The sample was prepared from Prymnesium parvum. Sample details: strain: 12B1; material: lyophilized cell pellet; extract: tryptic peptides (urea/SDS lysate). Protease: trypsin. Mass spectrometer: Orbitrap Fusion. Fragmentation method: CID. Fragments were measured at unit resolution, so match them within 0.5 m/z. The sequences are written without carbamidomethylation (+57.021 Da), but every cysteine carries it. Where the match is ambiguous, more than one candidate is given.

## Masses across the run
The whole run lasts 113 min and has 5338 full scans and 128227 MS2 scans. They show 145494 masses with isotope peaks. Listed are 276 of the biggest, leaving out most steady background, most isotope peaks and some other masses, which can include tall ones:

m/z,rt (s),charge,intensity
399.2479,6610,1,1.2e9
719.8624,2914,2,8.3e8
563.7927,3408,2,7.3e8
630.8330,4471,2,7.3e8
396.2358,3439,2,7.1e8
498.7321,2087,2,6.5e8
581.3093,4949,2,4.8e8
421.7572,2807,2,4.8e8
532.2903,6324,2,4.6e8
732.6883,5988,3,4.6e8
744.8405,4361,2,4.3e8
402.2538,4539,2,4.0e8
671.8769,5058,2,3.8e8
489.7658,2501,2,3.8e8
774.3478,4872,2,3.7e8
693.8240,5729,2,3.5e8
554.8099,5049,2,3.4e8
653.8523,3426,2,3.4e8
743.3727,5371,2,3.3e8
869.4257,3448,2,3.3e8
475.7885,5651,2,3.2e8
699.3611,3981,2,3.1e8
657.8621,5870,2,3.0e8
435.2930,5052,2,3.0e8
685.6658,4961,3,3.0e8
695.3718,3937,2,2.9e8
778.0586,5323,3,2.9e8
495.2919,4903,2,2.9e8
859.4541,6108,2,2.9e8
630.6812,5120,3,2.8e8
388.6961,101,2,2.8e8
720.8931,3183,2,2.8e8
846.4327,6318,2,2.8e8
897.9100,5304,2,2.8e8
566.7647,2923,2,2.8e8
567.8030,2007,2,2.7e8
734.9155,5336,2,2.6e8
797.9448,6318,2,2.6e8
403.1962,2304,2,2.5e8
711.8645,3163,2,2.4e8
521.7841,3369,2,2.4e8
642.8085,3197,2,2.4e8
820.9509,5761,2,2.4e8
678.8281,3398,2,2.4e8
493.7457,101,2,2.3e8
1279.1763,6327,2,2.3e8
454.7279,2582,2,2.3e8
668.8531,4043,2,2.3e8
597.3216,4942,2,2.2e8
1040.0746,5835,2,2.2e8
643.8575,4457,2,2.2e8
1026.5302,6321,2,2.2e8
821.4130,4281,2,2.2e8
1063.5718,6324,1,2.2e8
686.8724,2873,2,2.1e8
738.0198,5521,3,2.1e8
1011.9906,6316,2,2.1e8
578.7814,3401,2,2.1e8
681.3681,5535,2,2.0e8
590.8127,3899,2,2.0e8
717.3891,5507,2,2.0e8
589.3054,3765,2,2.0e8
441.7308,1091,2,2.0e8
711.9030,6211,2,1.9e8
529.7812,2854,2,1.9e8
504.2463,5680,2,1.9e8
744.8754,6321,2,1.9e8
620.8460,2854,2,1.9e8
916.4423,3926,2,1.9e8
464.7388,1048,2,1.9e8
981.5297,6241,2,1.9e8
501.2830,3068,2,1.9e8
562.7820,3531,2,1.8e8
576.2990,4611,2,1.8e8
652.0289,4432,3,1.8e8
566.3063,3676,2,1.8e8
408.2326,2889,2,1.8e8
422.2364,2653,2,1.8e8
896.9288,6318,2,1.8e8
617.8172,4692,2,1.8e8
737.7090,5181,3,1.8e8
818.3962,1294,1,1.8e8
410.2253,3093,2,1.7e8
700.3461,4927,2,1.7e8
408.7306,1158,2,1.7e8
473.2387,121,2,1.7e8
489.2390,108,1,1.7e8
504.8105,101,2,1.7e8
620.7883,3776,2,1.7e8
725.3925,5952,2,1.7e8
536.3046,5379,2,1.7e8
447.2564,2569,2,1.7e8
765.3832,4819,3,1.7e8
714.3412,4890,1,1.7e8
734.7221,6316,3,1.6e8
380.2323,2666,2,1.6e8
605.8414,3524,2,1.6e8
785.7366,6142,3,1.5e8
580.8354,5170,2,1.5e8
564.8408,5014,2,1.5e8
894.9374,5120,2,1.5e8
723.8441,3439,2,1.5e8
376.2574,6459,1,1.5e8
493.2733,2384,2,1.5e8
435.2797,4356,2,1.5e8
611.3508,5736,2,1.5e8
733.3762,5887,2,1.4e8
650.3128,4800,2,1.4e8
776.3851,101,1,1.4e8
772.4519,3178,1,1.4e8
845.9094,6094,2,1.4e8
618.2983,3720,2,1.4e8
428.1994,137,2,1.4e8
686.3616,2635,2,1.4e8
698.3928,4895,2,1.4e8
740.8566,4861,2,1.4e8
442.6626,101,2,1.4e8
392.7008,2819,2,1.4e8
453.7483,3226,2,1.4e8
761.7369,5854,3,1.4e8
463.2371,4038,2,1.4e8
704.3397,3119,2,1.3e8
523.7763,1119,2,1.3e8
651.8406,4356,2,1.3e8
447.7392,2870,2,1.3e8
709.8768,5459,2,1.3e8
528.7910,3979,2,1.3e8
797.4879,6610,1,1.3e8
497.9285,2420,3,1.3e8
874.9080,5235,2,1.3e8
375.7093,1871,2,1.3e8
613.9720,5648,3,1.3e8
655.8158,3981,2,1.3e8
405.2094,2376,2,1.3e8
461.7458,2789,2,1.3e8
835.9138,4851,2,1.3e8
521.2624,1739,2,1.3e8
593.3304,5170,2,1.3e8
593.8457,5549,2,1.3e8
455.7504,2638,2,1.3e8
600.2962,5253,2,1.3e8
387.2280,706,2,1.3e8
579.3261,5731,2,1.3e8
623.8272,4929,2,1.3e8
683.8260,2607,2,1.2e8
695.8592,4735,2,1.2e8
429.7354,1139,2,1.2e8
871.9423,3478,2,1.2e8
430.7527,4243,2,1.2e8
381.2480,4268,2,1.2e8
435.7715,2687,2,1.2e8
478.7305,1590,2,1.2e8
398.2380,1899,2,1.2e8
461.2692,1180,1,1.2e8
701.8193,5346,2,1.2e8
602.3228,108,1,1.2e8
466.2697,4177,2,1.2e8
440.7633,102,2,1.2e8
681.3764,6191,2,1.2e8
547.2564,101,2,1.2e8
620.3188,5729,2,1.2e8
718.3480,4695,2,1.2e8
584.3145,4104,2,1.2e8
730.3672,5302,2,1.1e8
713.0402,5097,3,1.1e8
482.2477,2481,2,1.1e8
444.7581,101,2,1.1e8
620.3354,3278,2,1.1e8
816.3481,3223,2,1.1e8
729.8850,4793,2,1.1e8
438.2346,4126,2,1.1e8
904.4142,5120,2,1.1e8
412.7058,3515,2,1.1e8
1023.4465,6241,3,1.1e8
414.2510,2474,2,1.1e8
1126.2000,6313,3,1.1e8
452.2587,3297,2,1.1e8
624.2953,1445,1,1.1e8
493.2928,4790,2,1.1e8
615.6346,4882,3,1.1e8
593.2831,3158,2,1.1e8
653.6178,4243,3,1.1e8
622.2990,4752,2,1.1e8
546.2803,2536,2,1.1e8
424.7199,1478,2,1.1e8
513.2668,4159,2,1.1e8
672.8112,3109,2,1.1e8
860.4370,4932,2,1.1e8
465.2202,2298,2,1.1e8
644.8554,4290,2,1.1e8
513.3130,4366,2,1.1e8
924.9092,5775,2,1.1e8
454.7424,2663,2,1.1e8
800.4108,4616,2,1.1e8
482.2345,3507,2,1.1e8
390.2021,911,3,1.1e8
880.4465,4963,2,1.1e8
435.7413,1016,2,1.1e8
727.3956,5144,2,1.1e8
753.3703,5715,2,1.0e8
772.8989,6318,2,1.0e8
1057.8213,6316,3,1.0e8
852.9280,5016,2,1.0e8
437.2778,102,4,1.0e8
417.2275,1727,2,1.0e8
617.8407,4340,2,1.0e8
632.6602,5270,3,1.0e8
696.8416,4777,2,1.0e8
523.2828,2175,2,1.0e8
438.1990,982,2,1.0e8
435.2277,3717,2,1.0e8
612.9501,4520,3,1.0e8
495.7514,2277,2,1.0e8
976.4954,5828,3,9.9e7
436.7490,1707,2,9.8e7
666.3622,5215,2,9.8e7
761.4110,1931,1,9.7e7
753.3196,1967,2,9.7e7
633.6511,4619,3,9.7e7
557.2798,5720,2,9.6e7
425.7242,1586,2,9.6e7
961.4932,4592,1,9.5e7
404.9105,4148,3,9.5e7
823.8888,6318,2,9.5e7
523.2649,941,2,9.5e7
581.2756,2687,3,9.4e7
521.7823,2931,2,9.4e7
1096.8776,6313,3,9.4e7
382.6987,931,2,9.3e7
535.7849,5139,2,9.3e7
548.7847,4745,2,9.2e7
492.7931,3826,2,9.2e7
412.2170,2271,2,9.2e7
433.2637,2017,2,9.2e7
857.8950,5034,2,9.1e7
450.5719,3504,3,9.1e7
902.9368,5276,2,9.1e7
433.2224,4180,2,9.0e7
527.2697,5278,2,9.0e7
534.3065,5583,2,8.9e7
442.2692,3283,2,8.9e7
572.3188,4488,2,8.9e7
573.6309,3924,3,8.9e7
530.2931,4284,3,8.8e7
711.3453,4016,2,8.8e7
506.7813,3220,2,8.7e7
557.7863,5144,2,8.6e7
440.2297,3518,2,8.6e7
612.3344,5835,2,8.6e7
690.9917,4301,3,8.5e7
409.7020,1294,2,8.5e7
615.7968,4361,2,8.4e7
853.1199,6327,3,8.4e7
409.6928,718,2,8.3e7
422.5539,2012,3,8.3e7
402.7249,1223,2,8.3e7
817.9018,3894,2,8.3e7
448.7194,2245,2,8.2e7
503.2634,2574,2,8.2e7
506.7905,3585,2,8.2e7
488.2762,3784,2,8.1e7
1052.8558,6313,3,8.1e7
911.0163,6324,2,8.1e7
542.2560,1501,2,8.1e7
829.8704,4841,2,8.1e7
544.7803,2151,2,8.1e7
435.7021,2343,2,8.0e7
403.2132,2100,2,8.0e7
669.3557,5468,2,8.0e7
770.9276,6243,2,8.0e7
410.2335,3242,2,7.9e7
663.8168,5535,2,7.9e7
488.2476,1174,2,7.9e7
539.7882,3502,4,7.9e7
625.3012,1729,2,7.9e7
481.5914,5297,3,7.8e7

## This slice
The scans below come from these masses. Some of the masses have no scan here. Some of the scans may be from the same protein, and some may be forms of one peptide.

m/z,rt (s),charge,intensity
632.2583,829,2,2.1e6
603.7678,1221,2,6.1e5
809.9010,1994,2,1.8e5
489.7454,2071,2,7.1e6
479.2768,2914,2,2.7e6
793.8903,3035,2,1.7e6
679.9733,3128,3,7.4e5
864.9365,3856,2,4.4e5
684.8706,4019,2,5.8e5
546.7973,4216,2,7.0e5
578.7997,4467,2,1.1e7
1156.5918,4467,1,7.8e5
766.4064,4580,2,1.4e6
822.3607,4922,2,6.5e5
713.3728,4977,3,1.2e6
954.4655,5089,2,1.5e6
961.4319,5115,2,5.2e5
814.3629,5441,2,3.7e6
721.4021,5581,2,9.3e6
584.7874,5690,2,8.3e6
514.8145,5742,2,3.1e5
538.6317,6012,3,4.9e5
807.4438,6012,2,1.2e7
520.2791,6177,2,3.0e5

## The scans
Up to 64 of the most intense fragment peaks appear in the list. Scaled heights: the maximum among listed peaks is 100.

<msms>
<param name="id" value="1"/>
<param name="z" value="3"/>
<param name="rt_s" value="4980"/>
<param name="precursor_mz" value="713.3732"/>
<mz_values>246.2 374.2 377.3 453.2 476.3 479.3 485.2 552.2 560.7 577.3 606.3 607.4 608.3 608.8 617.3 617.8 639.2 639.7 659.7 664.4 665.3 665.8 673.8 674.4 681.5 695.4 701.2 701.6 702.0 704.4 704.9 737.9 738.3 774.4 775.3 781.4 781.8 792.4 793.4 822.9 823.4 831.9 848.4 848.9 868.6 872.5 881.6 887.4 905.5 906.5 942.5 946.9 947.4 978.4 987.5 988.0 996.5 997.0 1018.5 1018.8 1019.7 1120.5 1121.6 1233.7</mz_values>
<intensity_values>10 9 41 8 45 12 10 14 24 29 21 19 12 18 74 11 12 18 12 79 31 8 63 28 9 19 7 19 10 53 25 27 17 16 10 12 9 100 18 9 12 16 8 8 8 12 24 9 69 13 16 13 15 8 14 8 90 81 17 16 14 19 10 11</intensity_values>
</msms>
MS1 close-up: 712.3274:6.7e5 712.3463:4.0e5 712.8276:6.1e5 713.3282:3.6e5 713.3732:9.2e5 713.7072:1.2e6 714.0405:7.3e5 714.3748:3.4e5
Labelled peaks:
ion	m/z
y2 +VK	246.2
y3 +M	377.3
y4 +V	476.3
y5 +T	577.3
y6 +S	664.4
y7 +Q	792.4
y8 +L	905.5
y9 +L	1018.5
b4	479.3
b8	978.4
b10 +AA	1120.5
b10 2+	560.7
b11 +L	1233.7
b11 2+	617.3
b12 2+ +L	673.8
b13 2+ +Q	737.9
b14 2+ +S	781.4
b15 2+ +T	831.9
b16 2+ +V	881.6
b17 2+ +M	946.9
b18 2+ +V	996.5
b15-H2O 2+	822.9
b16-H2O 2+	872.5
y16 2+ or y8-H2O	887.4
y6 iso1	665.3
y7 iso1	793.4
y8 iso1	906.5
b10 iso1	1121.6
Likeliest peptide: YSDLKQENAALLQSTVMVK, 0.99

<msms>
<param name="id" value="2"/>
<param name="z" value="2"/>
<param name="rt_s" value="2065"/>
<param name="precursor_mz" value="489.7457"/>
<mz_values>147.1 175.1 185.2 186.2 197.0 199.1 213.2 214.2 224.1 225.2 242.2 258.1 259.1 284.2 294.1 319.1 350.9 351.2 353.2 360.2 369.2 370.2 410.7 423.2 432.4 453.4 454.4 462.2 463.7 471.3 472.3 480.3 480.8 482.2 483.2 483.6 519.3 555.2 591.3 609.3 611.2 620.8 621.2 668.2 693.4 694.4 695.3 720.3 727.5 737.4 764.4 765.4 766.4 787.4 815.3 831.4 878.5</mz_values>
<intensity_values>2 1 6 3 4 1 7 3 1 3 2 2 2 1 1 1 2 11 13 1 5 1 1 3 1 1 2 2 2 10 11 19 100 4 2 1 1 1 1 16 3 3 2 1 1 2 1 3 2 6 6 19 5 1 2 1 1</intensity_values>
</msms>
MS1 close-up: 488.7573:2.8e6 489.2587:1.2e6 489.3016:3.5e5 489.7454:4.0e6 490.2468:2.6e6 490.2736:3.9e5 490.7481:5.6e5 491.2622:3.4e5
Labelled peaks:
ion	m/z
y3 +GFK	351.2
y4 +E	480.3
y5 +E	609.3
y6 +Q	737.4
y6 2+	369.2
y6-NH3	720.3
b2-NH3	225.2
b3-NH3	353.2
b4-NH3	482.2
b5-NH3	611.2
a4	471.3
precursor-H2O 2+	480.8
Likeliest peptide: QLQEEGFK, 0.99

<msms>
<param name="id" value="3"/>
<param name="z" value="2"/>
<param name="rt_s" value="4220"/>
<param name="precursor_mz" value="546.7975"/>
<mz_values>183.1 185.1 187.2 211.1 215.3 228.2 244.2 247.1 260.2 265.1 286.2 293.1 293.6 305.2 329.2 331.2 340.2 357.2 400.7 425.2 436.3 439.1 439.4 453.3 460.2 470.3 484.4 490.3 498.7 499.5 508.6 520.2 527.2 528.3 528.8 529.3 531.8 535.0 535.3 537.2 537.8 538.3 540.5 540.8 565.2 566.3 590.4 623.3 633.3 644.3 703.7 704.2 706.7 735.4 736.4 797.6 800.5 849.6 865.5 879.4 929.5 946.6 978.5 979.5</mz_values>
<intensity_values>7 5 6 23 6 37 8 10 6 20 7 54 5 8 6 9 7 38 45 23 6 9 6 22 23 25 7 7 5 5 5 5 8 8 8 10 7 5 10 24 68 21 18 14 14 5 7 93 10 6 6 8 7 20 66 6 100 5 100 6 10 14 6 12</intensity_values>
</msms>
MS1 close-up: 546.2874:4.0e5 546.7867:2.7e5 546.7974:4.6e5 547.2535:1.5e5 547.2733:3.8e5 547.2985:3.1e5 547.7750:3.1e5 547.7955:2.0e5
Labelled peaks:
ion	m/z
y2 +IK	260.2
y3 +A	331.2
y4 +E	460.2
y5 +Y	623.3
y6 +L	736.4
y7 +E	865.5
y8 +N	979.5
y8 2+	490.3
b2 +LN	228.2
b3 +E	357.2
b4 +L	470.3
b5 +Y	633.3
b8 +EAI	946.6
b2-NH3	211.1
b3-NH3	340.2
b4-NH3	453.3
b8-NH3	929.5
a3	329.2
precursor-H2O 2+	537.8
Likeliest peptide: LNELYEAIK, 0.99

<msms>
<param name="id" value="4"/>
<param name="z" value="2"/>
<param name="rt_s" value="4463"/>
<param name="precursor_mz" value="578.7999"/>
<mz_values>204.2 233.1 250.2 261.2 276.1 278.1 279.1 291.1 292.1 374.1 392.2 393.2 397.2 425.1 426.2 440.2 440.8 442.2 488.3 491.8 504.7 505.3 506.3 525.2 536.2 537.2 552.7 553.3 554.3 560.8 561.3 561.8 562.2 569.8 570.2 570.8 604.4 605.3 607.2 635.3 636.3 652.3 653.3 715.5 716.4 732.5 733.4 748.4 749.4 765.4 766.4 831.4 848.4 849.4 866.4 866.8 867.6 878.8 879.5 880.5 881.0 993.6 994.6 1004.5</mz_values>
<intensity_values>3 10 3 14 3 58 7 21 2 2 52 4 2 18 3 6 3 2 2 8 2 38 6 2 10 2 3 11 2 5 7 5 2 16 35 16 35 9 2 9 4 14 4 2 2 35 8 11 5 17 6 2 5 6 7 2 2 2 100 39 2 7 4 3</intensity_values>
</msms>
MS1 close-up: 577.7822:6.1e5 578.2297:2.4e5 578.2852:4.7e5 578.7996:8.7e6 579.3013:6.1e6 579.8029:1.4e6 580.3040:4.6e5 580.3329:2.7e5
Labelled peaks:
ion	m/z
y2 +GK	204.2
y3 +S	291.1
y4 +T	392.2
y5 +L	505.3
y6 +V	604.4
y7 +Q	732.5
y8 +F	879.5
y9 +N	993.6
b2 +YN	278.1
b3 +F	425.1
b4 +Q	553.3
b5 +V	652.3
b6 +L	765.4
b7 +T	866.4
y4-H2O	374.1
b2-NH3	261.2
b4-NH3	536.2
b5-NH3	635.3
b6-NH3	748.4
b7-H2O	848.4
b7-NH3	849.4
a2	250.2
a3	397.2
precursor-H2O 2+	570.2
y4 iso1	393.2
b3 iso1	426.2
y5 iso1	506.3
b4-NH3 iso1	537.2
b4 iso1	554.3
y6 iso1	605.3
b5-NH3 iso1	636.3
b5 iso1	653.3
y7 iso1	733.4
b6-NH3 iso1	749.4
b6 iso1	766.4
y8 iso1	880.5
y9 iso1	994.6
Likeliest peptide: YNFQVLTSGK, 0.99

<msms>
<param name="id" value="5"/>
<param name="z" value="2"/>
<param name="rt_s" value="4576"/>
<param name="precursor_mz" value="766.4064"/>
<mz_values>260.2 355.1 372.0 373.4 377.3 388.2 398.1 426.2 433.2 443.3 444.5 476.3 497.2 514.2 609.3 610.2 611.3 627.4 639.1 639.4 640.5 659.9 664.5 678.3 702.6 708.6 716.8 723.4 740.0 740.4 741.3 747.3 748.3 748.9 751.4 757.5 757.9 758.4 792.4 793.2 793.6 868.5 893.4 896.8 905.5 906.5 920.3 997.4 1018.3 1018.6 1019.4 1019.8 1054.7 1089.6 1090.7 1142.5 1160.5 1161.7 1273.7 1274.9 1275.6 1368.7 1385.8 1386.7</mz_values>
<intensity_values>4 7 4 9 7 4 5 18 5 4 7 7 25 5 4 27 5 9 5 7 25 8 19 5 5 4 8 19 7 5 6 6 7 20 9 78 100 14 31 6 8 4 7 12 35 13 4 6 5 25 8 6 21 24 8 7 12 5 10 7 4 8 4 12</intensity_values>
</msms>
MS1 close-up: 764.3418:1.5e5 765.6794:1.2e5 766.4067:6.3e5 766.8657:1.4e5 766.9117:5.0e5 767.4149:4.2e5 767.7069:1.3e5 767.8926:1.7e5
Compared with scan 1, this peptide measures about 606.30 Da lighter. Recurring here: that scan's y3, y4, y6, y7, y8 and y9. Moved by the same mass: scan 1's b8 to 372.0 (b3 here), b10 to 514.2 (b5 here), b11 to 627.4 (b6 here).
Labelled peaks:
ion	m/z
y3 +MVK	377.3
y4 +V	476.3
y6 +ST	664.5
y7 +Q	792.4
y8 +L	905.5
y9 +L	1018.6
y10 +A	1089.6
y11 +A	1160.5
y13 2+ +EN	702.6
b3 +QEN	372.0
b4 +A	443.3
b5 +A	514.2
b6 +L	627.4
b7 +L	740.4
b8 +Q	868.5
y13-NH3	1386.7
b3-NH3	355.1
b4-NH3	426.2
b5-NH3	497.2
b6-H2O	609.3
b6-NH3	610.2
b7-NH3	723.4
b13-NH3	1368.7
precursor-H2O 2+	757.5
b6-NH3 iso1	611.3
y8 iso1	906.5
y9 iso1	1019.4
y10 iso1	1090.7
y11 iso1	1161.7
Likeliest peptide: QENAALLQSTVMVK, 0.99

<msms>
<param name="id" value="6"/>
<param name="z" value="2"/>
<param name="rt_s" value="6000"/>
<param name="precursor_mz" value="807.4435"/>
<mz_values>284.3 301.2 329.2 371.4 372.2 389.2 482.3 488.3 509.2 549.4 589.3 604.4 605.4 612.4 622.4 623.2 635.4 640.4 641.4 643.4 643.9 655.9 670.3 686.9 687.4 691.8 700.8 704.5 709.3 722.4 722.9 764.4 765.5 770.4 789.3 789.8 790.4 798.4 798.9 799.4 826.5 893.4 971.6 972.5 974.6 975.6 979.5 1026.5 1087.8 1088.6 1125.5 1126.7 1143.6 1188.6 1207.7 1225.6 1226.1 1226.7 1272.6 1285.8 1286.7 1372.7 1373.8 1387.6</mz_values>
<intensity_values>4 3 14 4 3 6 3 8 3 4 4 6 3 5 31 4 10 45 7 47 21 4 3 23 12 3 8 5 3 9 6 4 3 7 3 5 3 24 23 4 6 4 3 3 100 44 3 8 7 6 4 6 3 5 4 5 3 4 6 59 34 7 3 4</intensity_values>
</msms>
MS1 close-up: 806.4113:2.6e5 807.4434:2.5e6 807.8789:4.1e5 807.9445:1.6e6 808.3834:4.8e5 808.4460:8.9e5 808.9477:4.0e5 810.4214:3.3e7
Labelled peaks:
ion	m/z
y3 +QNK	389.2
y4 +V	488.3
y5 +F	635.4
y6 +E	764.4
y8 +PL	974.6
y9 +L	1087.8
y10 +T	1188.6
y11 +P	1285.8
y11 2+	643.4
y12 +S	1372.7
y12 2+	686.9
y13 2+ +A	722.4
b4	329.2
b7 +PTL	640.4
b10 +PLE	979.5
b11 +F	1126.7
b12 +V	1225.6
b7-H2O	622.4
b12-H2O	1207.7
a4	301.2
a7	612.4
precursor-H2O 2+	798.4
b7 iso1	641.4
y8 iso1	975.6
y11 iso1	1286.7
y12 iso1	1373.8
Likeliest peptide: GLASPTLPLEFVQNK, 0.99

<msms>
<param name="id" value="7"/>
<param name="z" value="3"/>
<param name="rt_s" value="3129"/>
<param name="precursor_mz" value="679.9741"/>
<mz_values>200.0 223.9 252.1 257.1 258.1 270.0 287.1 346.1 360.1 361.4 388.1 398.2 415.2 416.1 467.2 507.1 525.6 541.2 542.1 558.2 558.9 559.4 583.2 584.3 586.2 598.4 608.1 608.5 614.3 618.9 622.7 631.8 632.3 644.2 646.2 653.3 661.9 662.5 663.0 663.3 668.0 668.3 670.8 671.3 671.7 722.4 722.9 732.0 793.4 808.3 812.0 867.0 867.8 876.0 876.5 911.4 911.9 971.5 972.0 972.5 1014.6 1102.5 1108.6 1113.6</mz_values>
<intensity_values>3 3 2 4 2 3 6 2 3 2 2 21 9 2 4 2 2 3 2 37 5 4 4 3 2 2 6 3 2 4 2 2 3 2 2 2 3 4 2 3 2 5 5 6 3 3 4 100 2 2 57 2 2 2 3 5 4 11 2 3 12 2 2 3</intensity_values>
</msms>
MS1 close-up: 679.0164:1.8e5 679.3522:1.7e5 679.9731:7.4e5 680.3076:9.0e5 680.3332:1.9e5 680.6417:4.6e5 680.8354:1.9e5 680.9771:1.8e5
Labelled peaks:
ion	m/z
y6	722.4
y7 +A	793.4
y10 2+ +DEK	583.2
y11 2+ +A	618.9
y13 2+ +PE	732.0
y14 2+ +C	812.0
y15 2+ +Q	876.0
y16 2+ +A	911.4
b4-H2O	398.2
b9-NH3	971.5
b5-H2O or y5-NH3	558.2
Likeliest peptide: ESAQCPEADEKAFQNVSK, 0.99

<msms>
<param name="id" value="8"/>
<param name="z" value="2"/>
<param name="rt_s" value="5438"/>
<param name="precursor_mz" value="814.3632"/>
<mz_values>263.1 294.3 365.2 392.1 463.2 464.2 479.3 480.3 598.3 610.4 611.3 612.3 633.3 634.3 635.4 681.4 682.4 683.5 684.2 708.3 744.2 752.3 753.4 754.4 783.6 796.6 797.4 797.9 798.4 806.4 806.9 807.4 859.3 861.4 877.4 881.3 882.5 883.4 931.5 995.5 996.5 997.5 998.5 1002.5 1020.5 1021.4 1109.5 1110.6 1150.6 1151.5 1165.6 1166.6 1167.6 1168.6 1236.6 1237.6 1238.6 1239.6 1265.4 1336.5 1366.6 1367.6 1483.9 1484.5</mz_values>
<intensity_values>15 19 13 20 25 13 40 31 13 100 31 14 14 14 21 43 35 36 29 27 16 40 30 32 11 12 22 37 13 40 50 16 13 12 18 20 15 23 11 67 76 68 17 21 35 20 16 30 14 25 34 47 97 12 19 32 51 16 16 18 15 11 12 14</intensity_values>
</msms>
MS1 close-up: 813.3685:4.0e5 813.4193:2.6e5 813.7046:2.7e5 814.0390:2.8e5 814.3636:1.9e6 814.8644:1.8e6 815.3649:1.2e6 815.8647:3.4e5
Labelled peaks:
ion	m/z
y2 +FK	294.3
y3 +A	365.2
y4 +N	479.3
y5 +M	610.4
y6 +A	681.4
y7 +A	752.3
y8 +E	881.3
y9 +N	995.5
y11 +GL	1165.6
y12 +A	1236.6
y13 2+ +E	683.5
b2 +MM	263.1
b3 +E	392.1
b4 +A	463.2
b6 +GL	633.3
b8-NH3	859.3
y5 iso1	611.3
Likeliest peptide: MMEAGLNEAAMNAFK, 0.99

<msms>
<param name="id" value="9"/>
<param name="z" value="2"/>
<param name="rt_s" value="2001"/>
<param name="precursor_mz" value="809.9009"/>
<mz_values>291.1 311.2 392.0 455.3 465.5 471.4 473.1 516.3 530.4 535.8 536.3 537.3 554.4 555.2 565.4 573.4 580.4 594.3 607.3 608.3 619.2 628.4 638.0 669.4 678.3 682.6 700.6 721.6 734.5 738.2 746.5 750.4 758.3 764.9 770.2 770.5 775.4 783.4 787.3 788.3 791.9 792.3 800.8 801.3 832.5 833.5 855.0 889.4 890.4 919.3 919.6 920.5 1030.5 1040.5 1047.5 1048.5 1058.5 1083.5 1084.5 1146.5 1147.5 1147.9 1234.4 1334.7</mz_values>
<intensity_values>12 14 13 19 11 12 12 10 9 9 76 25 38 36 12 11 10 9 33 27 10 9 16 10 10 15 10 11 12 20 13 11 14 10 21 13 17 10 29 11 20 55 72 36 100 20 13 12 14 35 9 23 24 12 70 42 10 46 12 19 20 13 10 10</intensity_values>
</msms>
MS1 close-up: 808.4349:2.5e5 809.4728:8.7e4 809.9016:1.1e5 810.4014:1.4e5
Labelled peaks:
ion	m/z
y3 +GSK	291.1
y6 +GST	536.3
y7 +A	607.3
y8 +A	678.3
y9 +P	775.4
y10 +G	832.5
y11 +S	919.3
y12 +Q	1047.5
y13 +V	1146.5
y15 +TS	1334.7
b5	473.1
b8 +VQS	787.3
b12	1083.5
y9-NH3	758.3
y12-NH3	1030.5
b5-H2O	455.3
b6-H2O	554.4
precursor-H2O 2+	800.8
y6 iso1	537.3
b8 iso1	788.3
y10 iso1	833.5
y12 iso1	1048.5
b12 iso1	1084.5
Likeliest peptide: GINTSVQSGPAAGSTGSK, 0.99

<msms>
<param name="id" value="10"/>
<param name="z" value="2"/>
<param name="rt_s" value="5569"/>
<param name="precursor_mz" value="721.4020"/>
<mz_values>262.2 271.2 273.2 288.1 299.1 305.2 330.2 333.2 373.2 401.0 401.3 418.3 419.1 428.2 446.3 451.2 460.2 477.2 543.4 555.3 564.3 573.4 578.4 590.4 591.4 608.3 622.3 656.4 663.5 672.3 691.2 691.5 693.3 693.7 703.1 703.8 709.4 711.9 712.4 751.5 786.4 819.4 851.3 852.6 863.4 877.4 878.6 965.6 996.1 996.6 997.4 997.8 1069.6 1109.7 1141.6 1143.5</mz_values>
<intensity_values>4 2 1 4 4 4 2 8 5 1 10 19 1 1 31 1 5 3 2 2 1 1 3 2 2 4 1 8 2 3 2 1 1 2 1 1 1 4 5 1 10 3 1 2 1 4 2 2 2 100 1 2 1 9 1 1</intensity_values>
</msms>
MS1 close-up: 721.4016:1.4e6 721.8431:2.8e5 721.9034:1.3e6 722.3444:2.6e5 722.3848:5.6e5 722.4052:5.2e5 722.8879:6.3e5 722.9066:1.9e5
Labelled peaks:
ion	m/z
y4	477.2
y5 +I	590.4
y7 +PV	786.4
y9 +PL	996.6
y10 +L	1109.7
y10 2+	555.3
b3 +FGG	262.2
b4 +A	333.2
b5 +L	446.3
b6 +P	543.4
b7 +L	656.4
b10 +PVI	965.6
y3-NH3	373.2
y4-NH3	460.2
y6-NH3	672.3
a4	305.2
a5	418.3
precursor-H2O 2+	712.4
Likeliest peptide: FGGALPLPVISNEK, 0.99

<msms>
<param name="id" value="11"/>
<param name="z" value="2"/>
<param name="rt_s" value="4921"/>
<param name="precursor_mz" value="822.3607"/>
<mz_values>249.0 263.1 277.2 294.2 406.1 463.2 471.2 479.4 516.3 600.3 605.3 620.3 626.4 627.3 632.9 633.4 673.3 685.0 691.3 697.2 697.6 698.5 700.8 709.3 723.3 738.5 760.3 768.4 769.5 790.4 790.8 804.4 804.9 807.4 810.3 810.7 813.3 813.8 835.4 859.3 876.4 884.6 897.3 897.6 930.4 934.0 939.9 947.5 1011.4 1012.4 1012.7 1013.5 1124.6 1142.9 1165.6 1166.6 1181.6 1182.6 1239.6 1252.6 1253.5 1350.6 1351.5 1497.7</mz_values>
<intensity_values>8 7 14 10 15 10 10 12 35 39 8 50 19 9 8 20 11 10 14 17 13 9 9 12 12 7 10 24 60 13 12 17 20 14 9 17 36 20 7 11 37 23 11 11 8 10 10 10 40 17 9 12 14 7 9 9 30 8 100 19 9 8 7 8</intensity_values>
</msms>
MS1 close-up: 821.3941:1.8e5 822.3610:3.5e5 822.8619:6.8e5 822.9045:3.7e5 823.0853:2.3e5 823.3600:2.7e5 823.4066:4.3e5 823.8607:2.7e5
Relative to scan 8, this peptide measures about 15.99 Da heavier. Shared peaks include that scan's b2, b4, b6, y2 and y4. Shifted by that mass: scan 8's y5 to 626.4, y7 to 768.4, y8 to 897.3, y9 to 1011.4, y11 to 1181.6.
Labelled peaks:
ion	m/z
y2 +FK	294.2
y4 +NA	479.4
y5 +M[Oxidation]	626.4
y7 +AA	768.4
y8 +E	897.3
y9 +N	1011.4
y10 +L	1124.6
y11 +G	1181.6
y12 +A	1252.6
y13 2+ +E	691.3
b2 +MM	263.1
b4 +EA	463.2
b6 +GL	633.4
b8 +NE	876.4
b9 +A	947.5
b11 +AM[Oxidation]	1165.6
b13 +NA	1350.6
b14 +F	1497.7
y2-NH3	277.2
b8-NH3	859.3
b9-NH3	930.4
a6	605.3
precursor-H2O 2+	813.3
y5 iso1	627.3
y9 iso1	1012.4
y11 iso1	1182.6
y12 iso1	1253.5
b13 iso1	1351.5
Likeliest peptide: MMEAGLNEAAM[Oxidation]NAFK, 0.99

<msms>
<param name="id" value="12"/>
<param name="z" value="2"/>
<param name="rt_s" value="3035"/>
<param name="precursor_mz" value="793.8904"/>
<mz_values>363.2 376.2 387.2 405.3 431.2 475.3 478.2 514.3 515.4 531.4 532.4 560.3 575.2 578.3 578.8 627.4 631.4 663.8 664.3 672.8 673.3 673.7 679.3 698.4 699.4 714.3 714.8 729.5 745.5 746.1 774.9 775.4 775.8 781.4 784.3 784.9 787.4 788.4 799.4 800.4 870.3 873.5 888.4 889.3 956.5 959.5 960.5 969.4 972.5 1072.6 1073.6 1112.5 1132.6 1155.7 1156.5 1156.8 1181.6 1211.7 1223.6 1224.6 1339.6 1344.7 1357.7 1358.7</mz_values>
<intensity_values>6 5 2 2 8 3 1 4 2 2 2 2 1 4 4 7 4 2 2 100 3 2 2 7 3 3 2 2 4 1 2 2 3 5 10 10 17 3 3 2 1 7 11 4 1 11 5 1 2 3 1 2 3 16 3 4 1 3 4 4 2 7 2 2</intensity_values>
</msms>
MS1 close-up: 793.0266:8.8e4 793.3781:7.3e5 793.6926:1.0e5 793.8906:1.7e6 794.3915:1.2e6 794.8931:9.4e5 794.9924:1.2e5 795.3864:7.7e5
Labelled peaks:
ion	m/z
y3 +QTK	376.2
y4 +V	475.3
y6 +GV	631.4
y7 +N	745.5
y8 +Q	873.5
y10 +CV	1132.6
y12 +PD	1344.7
y12 2+	672.8
b6	714.3
b8 +QN	956.5
b10 +GV	1112.5
b11 +V	1211.7
precursor-H2O 2+	784.9
Likeliest peptide: LEPDCVQNGVVQTK, 0.99

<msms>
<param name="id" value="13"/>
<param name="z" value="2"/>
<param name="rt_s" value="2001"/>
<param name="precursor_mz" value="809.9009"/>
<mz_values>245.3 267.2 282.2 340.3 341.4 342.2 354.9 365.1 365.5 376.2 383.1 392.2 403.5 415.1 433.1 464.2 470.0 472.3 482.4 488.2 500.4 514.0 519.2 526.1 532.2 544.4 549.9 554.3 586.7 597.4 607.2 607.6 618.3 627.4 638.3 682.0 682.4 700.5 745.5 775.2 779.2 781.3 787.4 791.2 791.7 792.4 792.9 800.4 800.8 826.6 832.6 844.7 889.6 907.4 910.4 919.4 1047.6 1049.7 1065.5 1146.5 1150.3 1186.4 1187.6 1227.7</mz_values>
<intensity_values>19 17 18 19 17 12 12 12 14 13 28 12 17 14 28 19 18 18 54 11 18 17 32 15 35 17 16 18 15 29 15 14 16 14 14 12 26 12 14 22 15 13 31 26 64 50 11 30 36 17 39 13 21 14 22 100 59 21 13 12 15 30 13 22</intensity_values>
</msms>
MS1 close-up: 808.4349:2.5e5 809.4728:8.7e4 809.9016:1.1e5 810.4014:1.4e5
The same precursor as scan 9 and at about the same time. Recurring here: that scan's b8, y7, y9, y10, y11, y12 and y13.
Labelled peaks:
ion	m/z
y4	392.2
y7 +AGS	607.2
y9 +PA	775.2
y10 +G	832.6
y11 +S	919.4
y12 +Q	1047.6
y13 +V	1146.5
b7	700.5
b8 +S	787.4
b14	1227.7
b3-H2O	267.2
b6-H2O	554.3
b7-H2O	682.4
b9-H2O	826.6
b12-H2O	1065.5
a6	544.4
precursor-H2O 2+	800.8
Likeliest peptide: GINTSVQSGPAAGSTGSK, 0.90

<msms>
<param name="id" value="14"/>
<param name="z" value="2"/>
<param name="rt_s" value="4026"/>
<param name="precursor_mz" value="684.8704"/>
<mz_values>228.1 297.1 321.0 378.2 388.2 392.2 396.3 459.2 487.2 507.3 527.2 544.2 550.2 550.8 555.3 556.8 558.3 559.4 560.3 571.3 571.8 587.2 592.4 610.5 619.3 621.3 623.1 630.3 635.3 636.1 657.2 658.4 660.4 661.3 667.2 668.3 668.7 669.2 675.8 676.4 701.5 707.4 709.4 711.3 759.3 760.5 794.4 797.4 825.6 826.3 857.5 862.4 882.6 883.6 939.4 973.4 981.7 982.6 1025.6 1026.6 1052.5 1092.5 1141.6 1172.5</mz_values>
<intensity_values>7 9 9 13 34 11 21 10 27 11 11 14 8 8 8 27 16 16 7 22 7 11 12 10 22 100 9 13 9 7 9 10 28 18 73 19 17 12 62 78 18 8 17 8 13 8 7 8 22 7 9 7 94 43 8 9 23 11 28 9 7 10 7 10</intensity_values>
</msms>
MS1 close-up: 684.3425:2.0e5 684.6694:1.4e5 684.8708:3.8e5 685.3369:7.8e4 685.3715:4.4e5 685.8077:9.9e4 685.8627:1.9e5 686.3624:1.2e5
Labelled peaks:
ion	m/z
y6	558.3
y9 +PAV	825.6
y10 +G	882.6
y11 +V	981.7
y12 +C	1141.6
y12 2+	571.3
b4	487.2
b5 +G	544.2
b11	1052.5
b5-NH3	527.2
b8-NH3	794.4
b3 or y4	388.2
y5 or a4	459.2
precursor-H2O 2+	675.8
y10 iso1	883.6
y11 iso1	982.6
Likeliest peptide: LNCVGPAVVAAAAR, 0.99

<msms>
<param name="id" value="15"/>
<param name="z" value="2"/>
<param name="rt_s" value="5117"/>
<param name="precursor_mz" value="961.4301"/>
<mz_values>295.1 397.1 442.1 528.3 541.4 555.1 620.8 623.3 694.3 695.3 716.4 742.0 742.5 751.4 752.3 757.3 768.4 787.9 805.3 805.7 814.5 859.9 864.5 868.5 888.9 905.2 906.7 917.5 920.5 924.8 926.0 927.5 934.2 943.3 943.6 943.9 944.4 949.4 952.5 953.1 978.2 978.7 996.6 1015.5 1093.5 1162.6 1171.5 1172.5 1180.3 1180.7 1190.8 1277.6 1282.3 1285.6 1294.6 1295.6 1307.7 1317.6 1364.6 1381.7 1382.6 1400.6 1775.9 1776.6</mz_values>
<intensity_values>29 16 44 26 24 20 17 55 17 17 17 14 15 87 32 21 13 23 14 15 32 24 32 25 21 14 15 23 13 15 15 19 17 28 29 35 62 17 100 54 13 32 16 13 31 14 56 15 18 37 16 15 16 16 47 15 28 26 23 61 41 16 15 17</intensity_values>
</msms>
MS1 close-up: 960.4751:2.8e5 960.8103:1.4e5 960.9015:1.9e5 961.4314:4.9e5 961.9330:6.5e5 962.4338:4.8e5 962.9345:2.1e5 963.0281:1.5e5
Labelled peaks:
ion	m/z
y5	623.3
y6 +A	694.3
y7 +G	751.4
y8 +L	864.5
y9 +N	978.7
y10 +D	1093.5
y11 +S	1180.7
y12 +N	1294.6
y13 +S	1381.7
y15 2+ +FV	814.5
b2 +YM	295.1
b3 +F	442.1
b4 +V	541.4
b6 +SN	742.5
b8 +SD	944.4
b10 +NL	1171.5
b13 +GAT	1400.6
b16 +M[Oxidation]DL	1775.9
y11-H2O	1162.6
y12-NH3	1277.6
y13-NH3	1364.6
b8-NH3	927.5
precursor-H2O 2+	952.5
y7 iso1	752.3
b10 iso1	1172.5
y12 iso1	1295.6
y13 iso1	1382.6
Likeliest peptide: YMFVSNSDNLGATM[Oxidation]DLK, 0.99

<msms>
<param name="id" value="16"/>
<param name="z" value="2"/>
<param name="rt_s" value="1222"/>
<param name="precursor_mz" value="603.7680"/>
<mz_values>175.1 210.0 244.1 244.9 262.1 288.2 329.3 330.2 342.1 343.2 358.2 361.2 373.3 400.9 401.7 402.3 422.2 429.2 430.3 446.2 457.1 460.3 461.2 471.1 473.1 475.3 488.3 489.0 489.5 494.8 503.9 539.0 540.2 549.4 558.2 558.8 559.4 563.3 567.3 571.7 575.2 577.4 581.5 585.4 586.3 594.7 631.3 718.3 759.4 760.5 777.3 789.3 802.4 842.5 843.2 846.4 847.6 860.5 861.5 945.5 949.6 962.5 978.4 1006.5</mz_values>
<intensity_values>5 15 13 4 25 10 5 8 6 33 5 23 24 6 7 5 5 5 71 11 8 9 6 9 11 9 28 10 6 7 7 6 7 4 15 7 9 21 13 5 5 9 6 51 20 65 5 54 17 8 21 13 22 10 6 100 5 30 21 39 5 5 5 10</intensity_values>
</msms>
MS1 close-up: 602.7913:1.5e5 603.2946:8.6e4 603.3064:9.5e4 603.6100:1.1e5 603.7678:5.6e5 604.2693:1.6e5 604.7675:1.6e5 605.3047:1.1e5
Labelled peaks:
ion	m/z
y1 +R	175.1
y4 +PSA	430.3
y5 +Q	558.2
y6 +C	718.3
y7 +A	789.3
y8 +G	846.4
y9 +V	945.5
y9 2+	473.1
b2 +CT	262.1
b3 +V	361.2
b7	777.3
y5-H2O	540.2
b2-H2O	244.1
b3-H2O	343.2
b6-H2O	631.3
b7-H2O	759.4
precursor-H2O 2+	594.7
b7-H2O iso1	760.5
y8 iso1	847.6
Likeliest peptide: CTVGACQPSAR, 0.99

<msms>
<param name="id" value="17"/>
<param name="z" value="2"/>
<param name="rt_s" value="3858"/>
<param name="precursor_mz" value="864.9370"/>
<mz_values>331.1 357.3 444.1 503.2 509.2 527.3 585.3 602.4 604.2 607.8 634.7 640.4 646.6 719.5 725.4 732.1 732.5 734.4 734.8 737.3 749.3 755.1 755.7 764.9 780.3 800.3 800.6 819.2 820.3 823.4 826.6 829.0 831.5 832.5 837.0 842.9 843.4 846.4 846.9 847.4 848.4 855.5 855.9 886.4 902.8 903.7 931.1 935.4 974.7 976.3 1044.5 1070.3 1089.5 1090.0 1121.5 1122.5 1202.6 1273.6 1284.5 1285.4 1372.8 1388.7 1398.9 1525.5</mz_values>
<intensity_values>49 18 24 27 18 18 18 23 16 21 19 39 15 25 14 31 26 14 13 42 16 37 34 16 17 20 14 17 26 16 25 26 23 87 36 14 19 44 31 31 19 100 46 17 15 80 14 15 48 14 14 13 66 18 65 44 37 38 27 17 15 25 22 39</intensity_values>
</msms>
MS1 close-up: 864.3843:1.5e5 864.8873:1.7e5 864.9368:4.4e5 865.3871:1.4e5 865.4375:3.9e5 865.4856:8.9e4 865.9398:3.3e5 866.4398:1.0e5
Labelled peaks:
ion	m/z
y9	832.5
y10 +A	903.7
y11 +A	974.7
y12 +D	1089.5
y13 +L	1202.6
y14 +A	1273.6
y15 +D	1388.7
b5	527.3
b6 +L	640.4
b7 +D	755.1
b8 +A	826.6
b12 2+	585.3
b16	1525.5
y10-NH3	886.4
b5-H2O	509.2
b7-H2O	737.3
precursor-H2O 2+	855.5
Likeliest peptide: [Gln->pyro-Glu]-QKTDALDAAGNTTAAIGK, 0.99

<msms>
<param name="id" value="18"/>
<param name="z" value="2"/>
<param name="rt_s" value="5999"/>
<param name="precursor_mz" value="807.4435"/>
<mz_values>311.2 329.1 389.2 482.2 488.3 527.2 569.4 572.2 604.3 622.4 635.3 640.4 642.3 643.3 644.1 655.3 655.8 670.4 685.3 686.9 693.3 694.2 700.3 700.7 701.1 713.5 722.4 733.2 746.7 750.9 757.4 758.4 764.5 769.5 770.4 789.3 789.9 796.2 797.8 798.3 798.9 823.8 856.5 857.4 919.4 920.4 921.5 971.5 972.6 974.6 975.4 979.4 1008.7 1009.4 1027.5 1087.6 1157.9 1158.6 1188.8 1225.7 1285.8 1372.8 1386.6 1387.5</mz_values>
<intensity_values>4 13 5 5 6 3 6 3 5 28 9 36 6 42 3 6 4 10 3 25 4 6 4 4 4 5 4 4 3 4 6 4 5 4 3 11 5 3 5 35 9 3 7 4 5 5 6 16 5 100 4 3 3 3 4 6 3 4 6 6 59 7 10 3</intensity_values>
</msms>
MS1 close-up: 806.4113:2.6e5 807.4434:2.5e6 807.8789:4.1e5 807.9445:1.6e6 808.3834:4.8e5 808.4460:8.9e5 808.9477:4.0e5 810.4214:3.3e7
Same precursor as scan 6 and at about the same time. The peaks in common include scan 6's y8, y9, y10, y11, y11 2+, y12, y12 2+ and y13 2+.
Labelled peaks:
ion	m/z
y3 +QNK	389.2
y4 +V	488.3
y5 +F	635.3
y6 +E	764.5
y8 +PL	974.6
y9 +L	1087.6
y10 +T	1188.8
y11 +P	1285.8
y11 2+	643.3
y12 +S	1372.8
y12 2+	686.9
y13 2+ +A	722.4
b4	329.1
b7 +PTL	640.4
b12	1225.7
b4-H2O	311.2
b7-H2O	622.4
precursor-H2O 2+	798.3
Likeliest peptide: GLASPTLPLEFVQNK, 0.99

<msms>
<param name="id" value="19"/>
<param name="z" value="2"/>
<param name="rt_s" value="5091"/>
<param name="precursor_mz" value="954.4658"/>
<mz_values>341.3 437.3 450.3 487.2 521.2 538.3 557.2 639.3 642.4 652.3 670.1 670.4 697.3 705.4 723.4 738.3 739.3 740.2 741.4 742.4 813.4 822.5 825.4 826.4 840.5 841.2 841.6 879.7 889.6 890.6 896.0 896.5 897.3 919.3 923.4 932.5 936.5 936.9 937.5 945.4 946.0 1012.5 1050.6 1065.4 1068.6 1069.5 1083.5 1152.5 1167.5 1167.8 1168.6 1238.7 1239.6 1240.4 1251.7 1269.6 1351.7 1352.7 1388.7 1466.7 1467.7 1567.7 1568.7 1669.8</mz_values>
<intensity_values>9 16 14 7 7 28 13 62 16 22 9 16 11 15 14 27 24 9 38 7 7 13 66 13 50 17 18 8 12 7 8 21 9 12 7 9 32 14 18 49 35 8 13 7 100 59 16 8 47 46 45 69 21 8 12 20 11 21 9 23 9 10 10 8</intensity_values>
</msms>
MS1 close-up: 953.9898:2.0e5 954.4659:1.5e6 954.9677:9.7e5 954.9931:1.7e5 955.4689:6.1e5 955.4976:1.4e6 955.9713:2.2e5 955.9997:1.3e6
Labelled peaks:
ion	m/z
y3 +FDR	437.3
y4 +T	538.3
y5 +T	639.3
y6 +V	738.3
y7 +S	825.4
y8 +A	896.5
y10 +DG	1068.6
y11 +V	1167.5
y12 +A	1238.7
y13 +L	1351.7
y14 +D	1466.7
y15 +T	1567.7
b4	341.3
b6 +TD	557.2
b7 +L	670.4
b8 +A	741.4
b9 +V	840.5
b11 +DG	1012.5
b12 +A	1083.5
b14 +SV	1269.6
y4-NH3	521.2
y9-NH3	936.5
b7-H2O	652.3
b8-H2O	723.4
b9-H2O	822.5
b12-H2O	1065.4
b13-H2O	1152.5
b14-H2O	1251.7
b15-H2O	1352.7
a7	642.4
precursor-H2O 2+	945.4
b8 iso1	742.4
y7 iso1	826.4
y8 iso1	897.3
y10 iso1	1069.5
y12 iso1	1239.6
y14 iso1	1467.7
y15 iso1	1568.7
Likeliest peptide: APATTDLAVDGASVTTFDR, 0.99

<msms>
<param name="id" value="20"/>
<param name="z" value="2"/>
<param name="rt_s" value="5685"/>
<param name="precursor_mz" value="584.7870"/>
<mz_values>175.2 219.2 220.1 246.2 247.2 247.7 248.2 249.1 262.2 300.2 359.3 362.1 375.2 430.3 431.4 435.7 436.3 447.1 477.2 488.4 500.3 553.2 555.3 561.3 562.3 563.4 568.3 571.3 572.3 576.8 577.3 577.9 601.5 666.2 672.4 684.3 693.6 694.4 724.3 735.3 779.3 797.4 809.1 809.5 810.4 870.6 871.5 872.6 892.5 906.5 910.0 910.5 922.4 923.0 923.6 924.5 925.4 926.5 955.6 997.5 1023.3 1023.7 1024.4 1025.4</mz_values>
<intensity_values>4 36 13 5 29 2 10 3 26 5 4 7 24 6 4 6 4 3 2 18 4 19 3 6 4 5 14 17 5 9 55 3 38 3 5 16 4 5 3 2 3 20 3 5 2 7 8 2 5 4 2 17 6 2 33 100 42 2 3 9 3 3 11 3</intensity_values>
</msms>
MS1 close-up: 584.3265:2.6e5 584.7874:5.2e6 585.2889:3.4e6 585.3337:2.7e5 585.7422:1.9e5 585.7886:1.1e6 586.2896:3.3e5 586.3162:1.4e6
Labelled peaks:
ion	m/z
y2 +VK	246.2
y3 +L	359.3
y4 +A	430.3
y5 +M	561.3
y8 +DDM	922.4
b2 +FV	247.2
b3 +D	362.1
b4 +D	477.2
b8	923.6
a2	219.2
Likeliest peptide: FVDDMMALVK, 0.90

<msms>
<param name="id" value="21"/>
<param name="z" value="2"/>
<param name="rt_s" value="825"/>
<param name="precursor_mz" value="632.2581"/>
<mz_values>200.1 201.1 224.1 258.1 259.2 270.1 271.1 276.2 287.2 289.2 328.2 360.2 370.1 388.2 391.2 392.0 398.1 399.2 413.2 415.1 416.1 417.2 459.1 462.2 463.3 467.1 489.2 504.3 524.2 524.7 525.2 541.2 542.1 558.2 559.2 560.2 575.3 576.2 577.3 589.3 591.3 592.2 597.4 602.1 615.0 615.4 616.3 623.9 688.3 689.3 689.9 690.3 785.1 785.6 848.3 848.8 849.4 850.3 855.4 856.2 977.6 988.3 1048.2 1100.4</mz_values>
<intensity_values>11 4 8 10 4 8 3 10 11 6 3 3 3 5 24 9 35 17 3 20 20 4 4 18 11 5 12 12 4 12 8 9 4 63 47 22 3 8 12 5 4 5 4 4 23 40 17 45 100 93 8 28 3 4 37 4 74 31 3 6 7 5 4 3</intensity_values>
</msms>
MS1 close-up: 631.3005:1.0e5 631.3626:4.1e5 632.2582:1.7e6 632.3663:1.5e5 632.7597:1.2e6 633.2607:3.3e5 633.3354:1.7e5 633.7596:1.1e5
Labelled peaks:
ion	m/z
y2 +EK	276.2
y3 +D	391.2
y4 +A	462.2
y5 +E	591.3
y6 +P	688.3
y7 +C	848.3
y8 2+ +Q	489.2
y9 2+ +A	524.2
b4	416.1
b5 +C	576.2
b9	988.3
y2-H2O	258.1
y5-H2O 2+	287.2
b3-H2O	270.1
b4-H2O	398.1
b5-H2O	558.2
b8-H2O	855.4
b8-NH3	856.2
b10-NH3	1100.4
a4	388.2
b4 iso1	417.2
Likeliest peptide: ESAQCPEADEK, 0.99

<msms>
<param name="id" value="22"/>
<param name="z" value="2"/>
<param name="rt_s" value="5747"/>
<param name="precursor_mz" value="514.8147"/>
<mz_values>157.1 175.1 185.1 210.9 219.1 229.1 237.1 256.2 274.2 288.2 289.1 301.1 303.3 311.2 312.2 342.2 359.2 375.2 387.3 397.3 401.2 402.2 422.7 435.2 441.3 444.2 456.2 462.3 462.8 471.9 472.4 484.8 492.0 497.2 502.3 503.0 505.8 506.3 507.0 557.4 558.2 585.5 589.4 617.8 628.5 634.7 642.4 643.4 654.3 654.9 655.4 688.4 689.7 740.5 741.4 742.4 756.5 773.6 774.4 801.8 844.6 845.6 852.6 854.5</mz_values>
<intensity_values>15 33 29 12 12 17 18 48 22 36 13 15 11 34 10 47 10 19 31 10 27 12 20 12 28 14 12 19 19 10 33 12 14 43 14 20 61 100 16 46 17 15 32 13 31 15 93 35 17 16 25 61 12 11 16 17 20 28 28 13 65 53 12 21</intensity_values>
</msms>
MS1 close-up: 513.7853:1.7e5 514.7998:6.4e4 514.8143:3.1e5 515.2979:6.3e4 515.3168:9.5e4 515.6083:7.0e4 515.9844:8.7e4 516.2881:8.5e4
Labelled peaks:
ion	m/z
y1 +R	175.1
y2 +L	288.2
y3 +L	401.2
y4 +A	472.4
y5 +L	585.5
y6 +G	642.4
y7 +M	773.6
y8 +A	844.6
b2 +LA	185.1
b3 +A	256.2
b4 +M	387.3
b5 +G	444.2
b6 +L	557.4
b7 +A	628.5
b8 +L	741.4
b9 +L	854.5
y7-NH3	756.5
a4	359.2
y1-H2O or a2	157.1
precursor-H2O 2+	505.8
b6 iso1	558.2
y6 iso1	643.4
Likeliest peptide: LAAMGLALLR, 0.99

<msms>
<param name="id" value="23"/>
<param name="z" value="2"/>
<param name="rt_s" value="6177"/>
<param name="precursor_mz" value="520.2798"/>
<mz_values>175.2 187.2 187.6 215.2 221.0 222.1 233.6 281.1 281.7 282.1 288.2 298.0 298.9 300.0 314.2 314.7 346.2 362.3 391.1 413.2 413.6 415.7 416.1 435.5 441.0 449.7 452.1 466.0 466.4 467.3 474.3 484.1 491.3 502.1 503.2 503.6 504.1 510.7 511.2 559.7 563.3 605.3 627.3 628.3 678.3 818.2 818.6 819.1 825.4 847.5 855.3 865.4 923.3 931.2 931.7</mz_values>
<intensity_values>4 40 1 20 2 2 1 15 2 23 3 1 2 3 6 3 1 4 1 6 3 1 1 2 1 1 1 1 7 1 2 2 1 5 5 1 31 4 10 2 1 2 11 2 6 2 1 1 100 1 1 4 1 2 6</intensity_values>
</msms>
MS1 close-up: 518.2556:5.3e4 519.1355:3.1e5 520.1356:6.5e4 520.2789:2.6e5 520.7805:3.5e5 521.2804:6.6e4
Labelled peaks:
ion	m/z
y1 +R	175.2
y2 +L	288.2
y4 2+ +QF	282.1
y5 +D	678.3
y6 +F	825.4
y6 2+	413.2
b2 +TI	215.2
b3 +F	362.3
b5 +DQ	605.3
b7 +FL	865.4
a2	187.2
precursor-H2O 2+	511.2
Likeliest peptide: TIFDQFLR, 0.99

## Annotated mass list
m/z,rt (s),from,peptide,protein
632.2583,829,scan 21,ESAQCPEADEK,UTP--glucose-1-phosphate uridylyltransferase (A0AB34IXM8)
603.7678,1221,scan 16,CTVGACQPSAR,H(+)-exporting diphosphatase (A0AB34ITG5)
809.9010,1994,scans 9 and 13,GINTSVQSGPAAGSTGSK,Dynein heavy chain (A0AB34J026)
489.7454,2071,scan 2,QLQEEGFK,UTP--glucose-1-phosphate uridylyltransferase (A0AB34IXM8)
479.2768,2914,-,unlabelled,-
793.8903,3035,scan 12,LEPDCVQNGVVQTK,H(+)-exporting diphosphatase (A0AB34ITG5)
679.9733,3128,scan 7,ESAQCPEADEKAFQNVSK,UTP--glucose-1-phosphate uridylyltransferase (A0AB34IXM8)
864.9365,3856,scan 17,[Gln->pyro-Glu]-QKTDALDAAGNTTAAIGK,H(+)-exporting diphosphatase (A0AB34ITG5)
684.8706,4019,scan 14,LNCVGPAVVAAAAR,RmlD-like substrate binding domain-containing protein (A0AB34JY56)
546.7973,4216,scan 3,LNELYEAIK,H(+)-exporting diphosphatase (A0AB34ITG5)
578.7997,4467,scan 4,YNFQVLTSGK,UTP--glucose-1-phosphate uridylyltransferase (A0AB34IXM8)
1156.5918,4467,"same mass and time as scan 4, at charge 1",YNFQVLTSGK,UTP--glucose-1-phosphate uridylyltransferase (A0AB34IXM8)
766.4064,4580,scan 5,QENAALLQSTVMVK,UTP--glucose-1-phosphate uridylyltransferase (A0AB34IXM8)
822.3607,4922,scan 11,MMEAGLNEAAM[Oxidation]NAFK,UTP--glucose-1-phosphate uridylyltransferase (A0AB34IXM8)
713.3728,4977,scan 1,YSDLKQENAALLQSTVMVK,UTP--glucose-1-phosphate uridylyltransferase (A0AB34IXM8)
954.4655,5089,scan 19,APATTDLAVDGASVTTFDR,RmlD-like substrate binding domain-containing protein (A0AB34JY56)
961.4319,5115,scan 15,YMFVSNSDNLGATM[Oxidation]DLK,UTP--glucose-1-phosphate uridylyltransferase (A0AB34IXM8)
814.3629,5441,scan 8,MMEAGLNEAAMNAFK,UTP--glucose-1-phosphate uridylyltransferase (A0AB34IXM8)
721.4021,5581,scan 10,FGGALPLPVISNEK,UTP--glucose-1-phosphate uridylyltransferase (A0AB34IXM8)
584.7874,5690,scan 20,FVDDMMALVK,UTP--glucose-1-phosphate uridylyltransferase (A0AB34IXM8)
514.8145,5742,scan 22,LAAMGLALLR,E3 ubiquitin-protein ligase listerin (A0AB34IQ74)
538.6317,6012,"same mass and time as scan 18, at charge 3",GLASPTLPLEFVQNK,UTP--glucose-1-phosphate uridylyltransferase (A0AB34IXM8)
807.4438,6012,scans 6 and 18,GLASPTLPLEFVQNK,UTP--glucose-1-phosphate uridylyltransferase (A0AB34IXM8)
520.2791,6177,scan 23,TIFDQFLR,Dynein heavy chain (A0AB34J026)

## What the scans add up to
- Scans 1, 2, 4, 5, 6, 7, 8, 10, 11, 15, 18, 20 and 21: 11 peptides of UTP--glucose-1-phosphate uridylyltransferase (AB1Y20_007697, A0AB34IXM8). These scans cover residues 33-57, 75-93, 161-175, 217-241, 283-300, 323-336 and 421-430 of its 484 residues.
- Scans 3, 12, 16 and 17: 4 peptides of H(+)-exporting diphosphatase (AB1Y20_008172, A0AB34ITG5). These scans cover residues 88-96, 166-176, 523-540 and 715-728 of its 786 residues.
- Scans 9, 13 and 23: 2 peptides of Dynein heavy chain (AB1Y20_006588, A0AB34J026). These scans cover residues 41-58 and 1937-1944 of its 4067 residues.
- Scans 14 and 19: 2 peptides of RmlD-like substrate binding domain-containing protein (AB1Y20_015939, A0AB34JY56). These scans cover residues 2-20 and 272-285 of its 346 residues.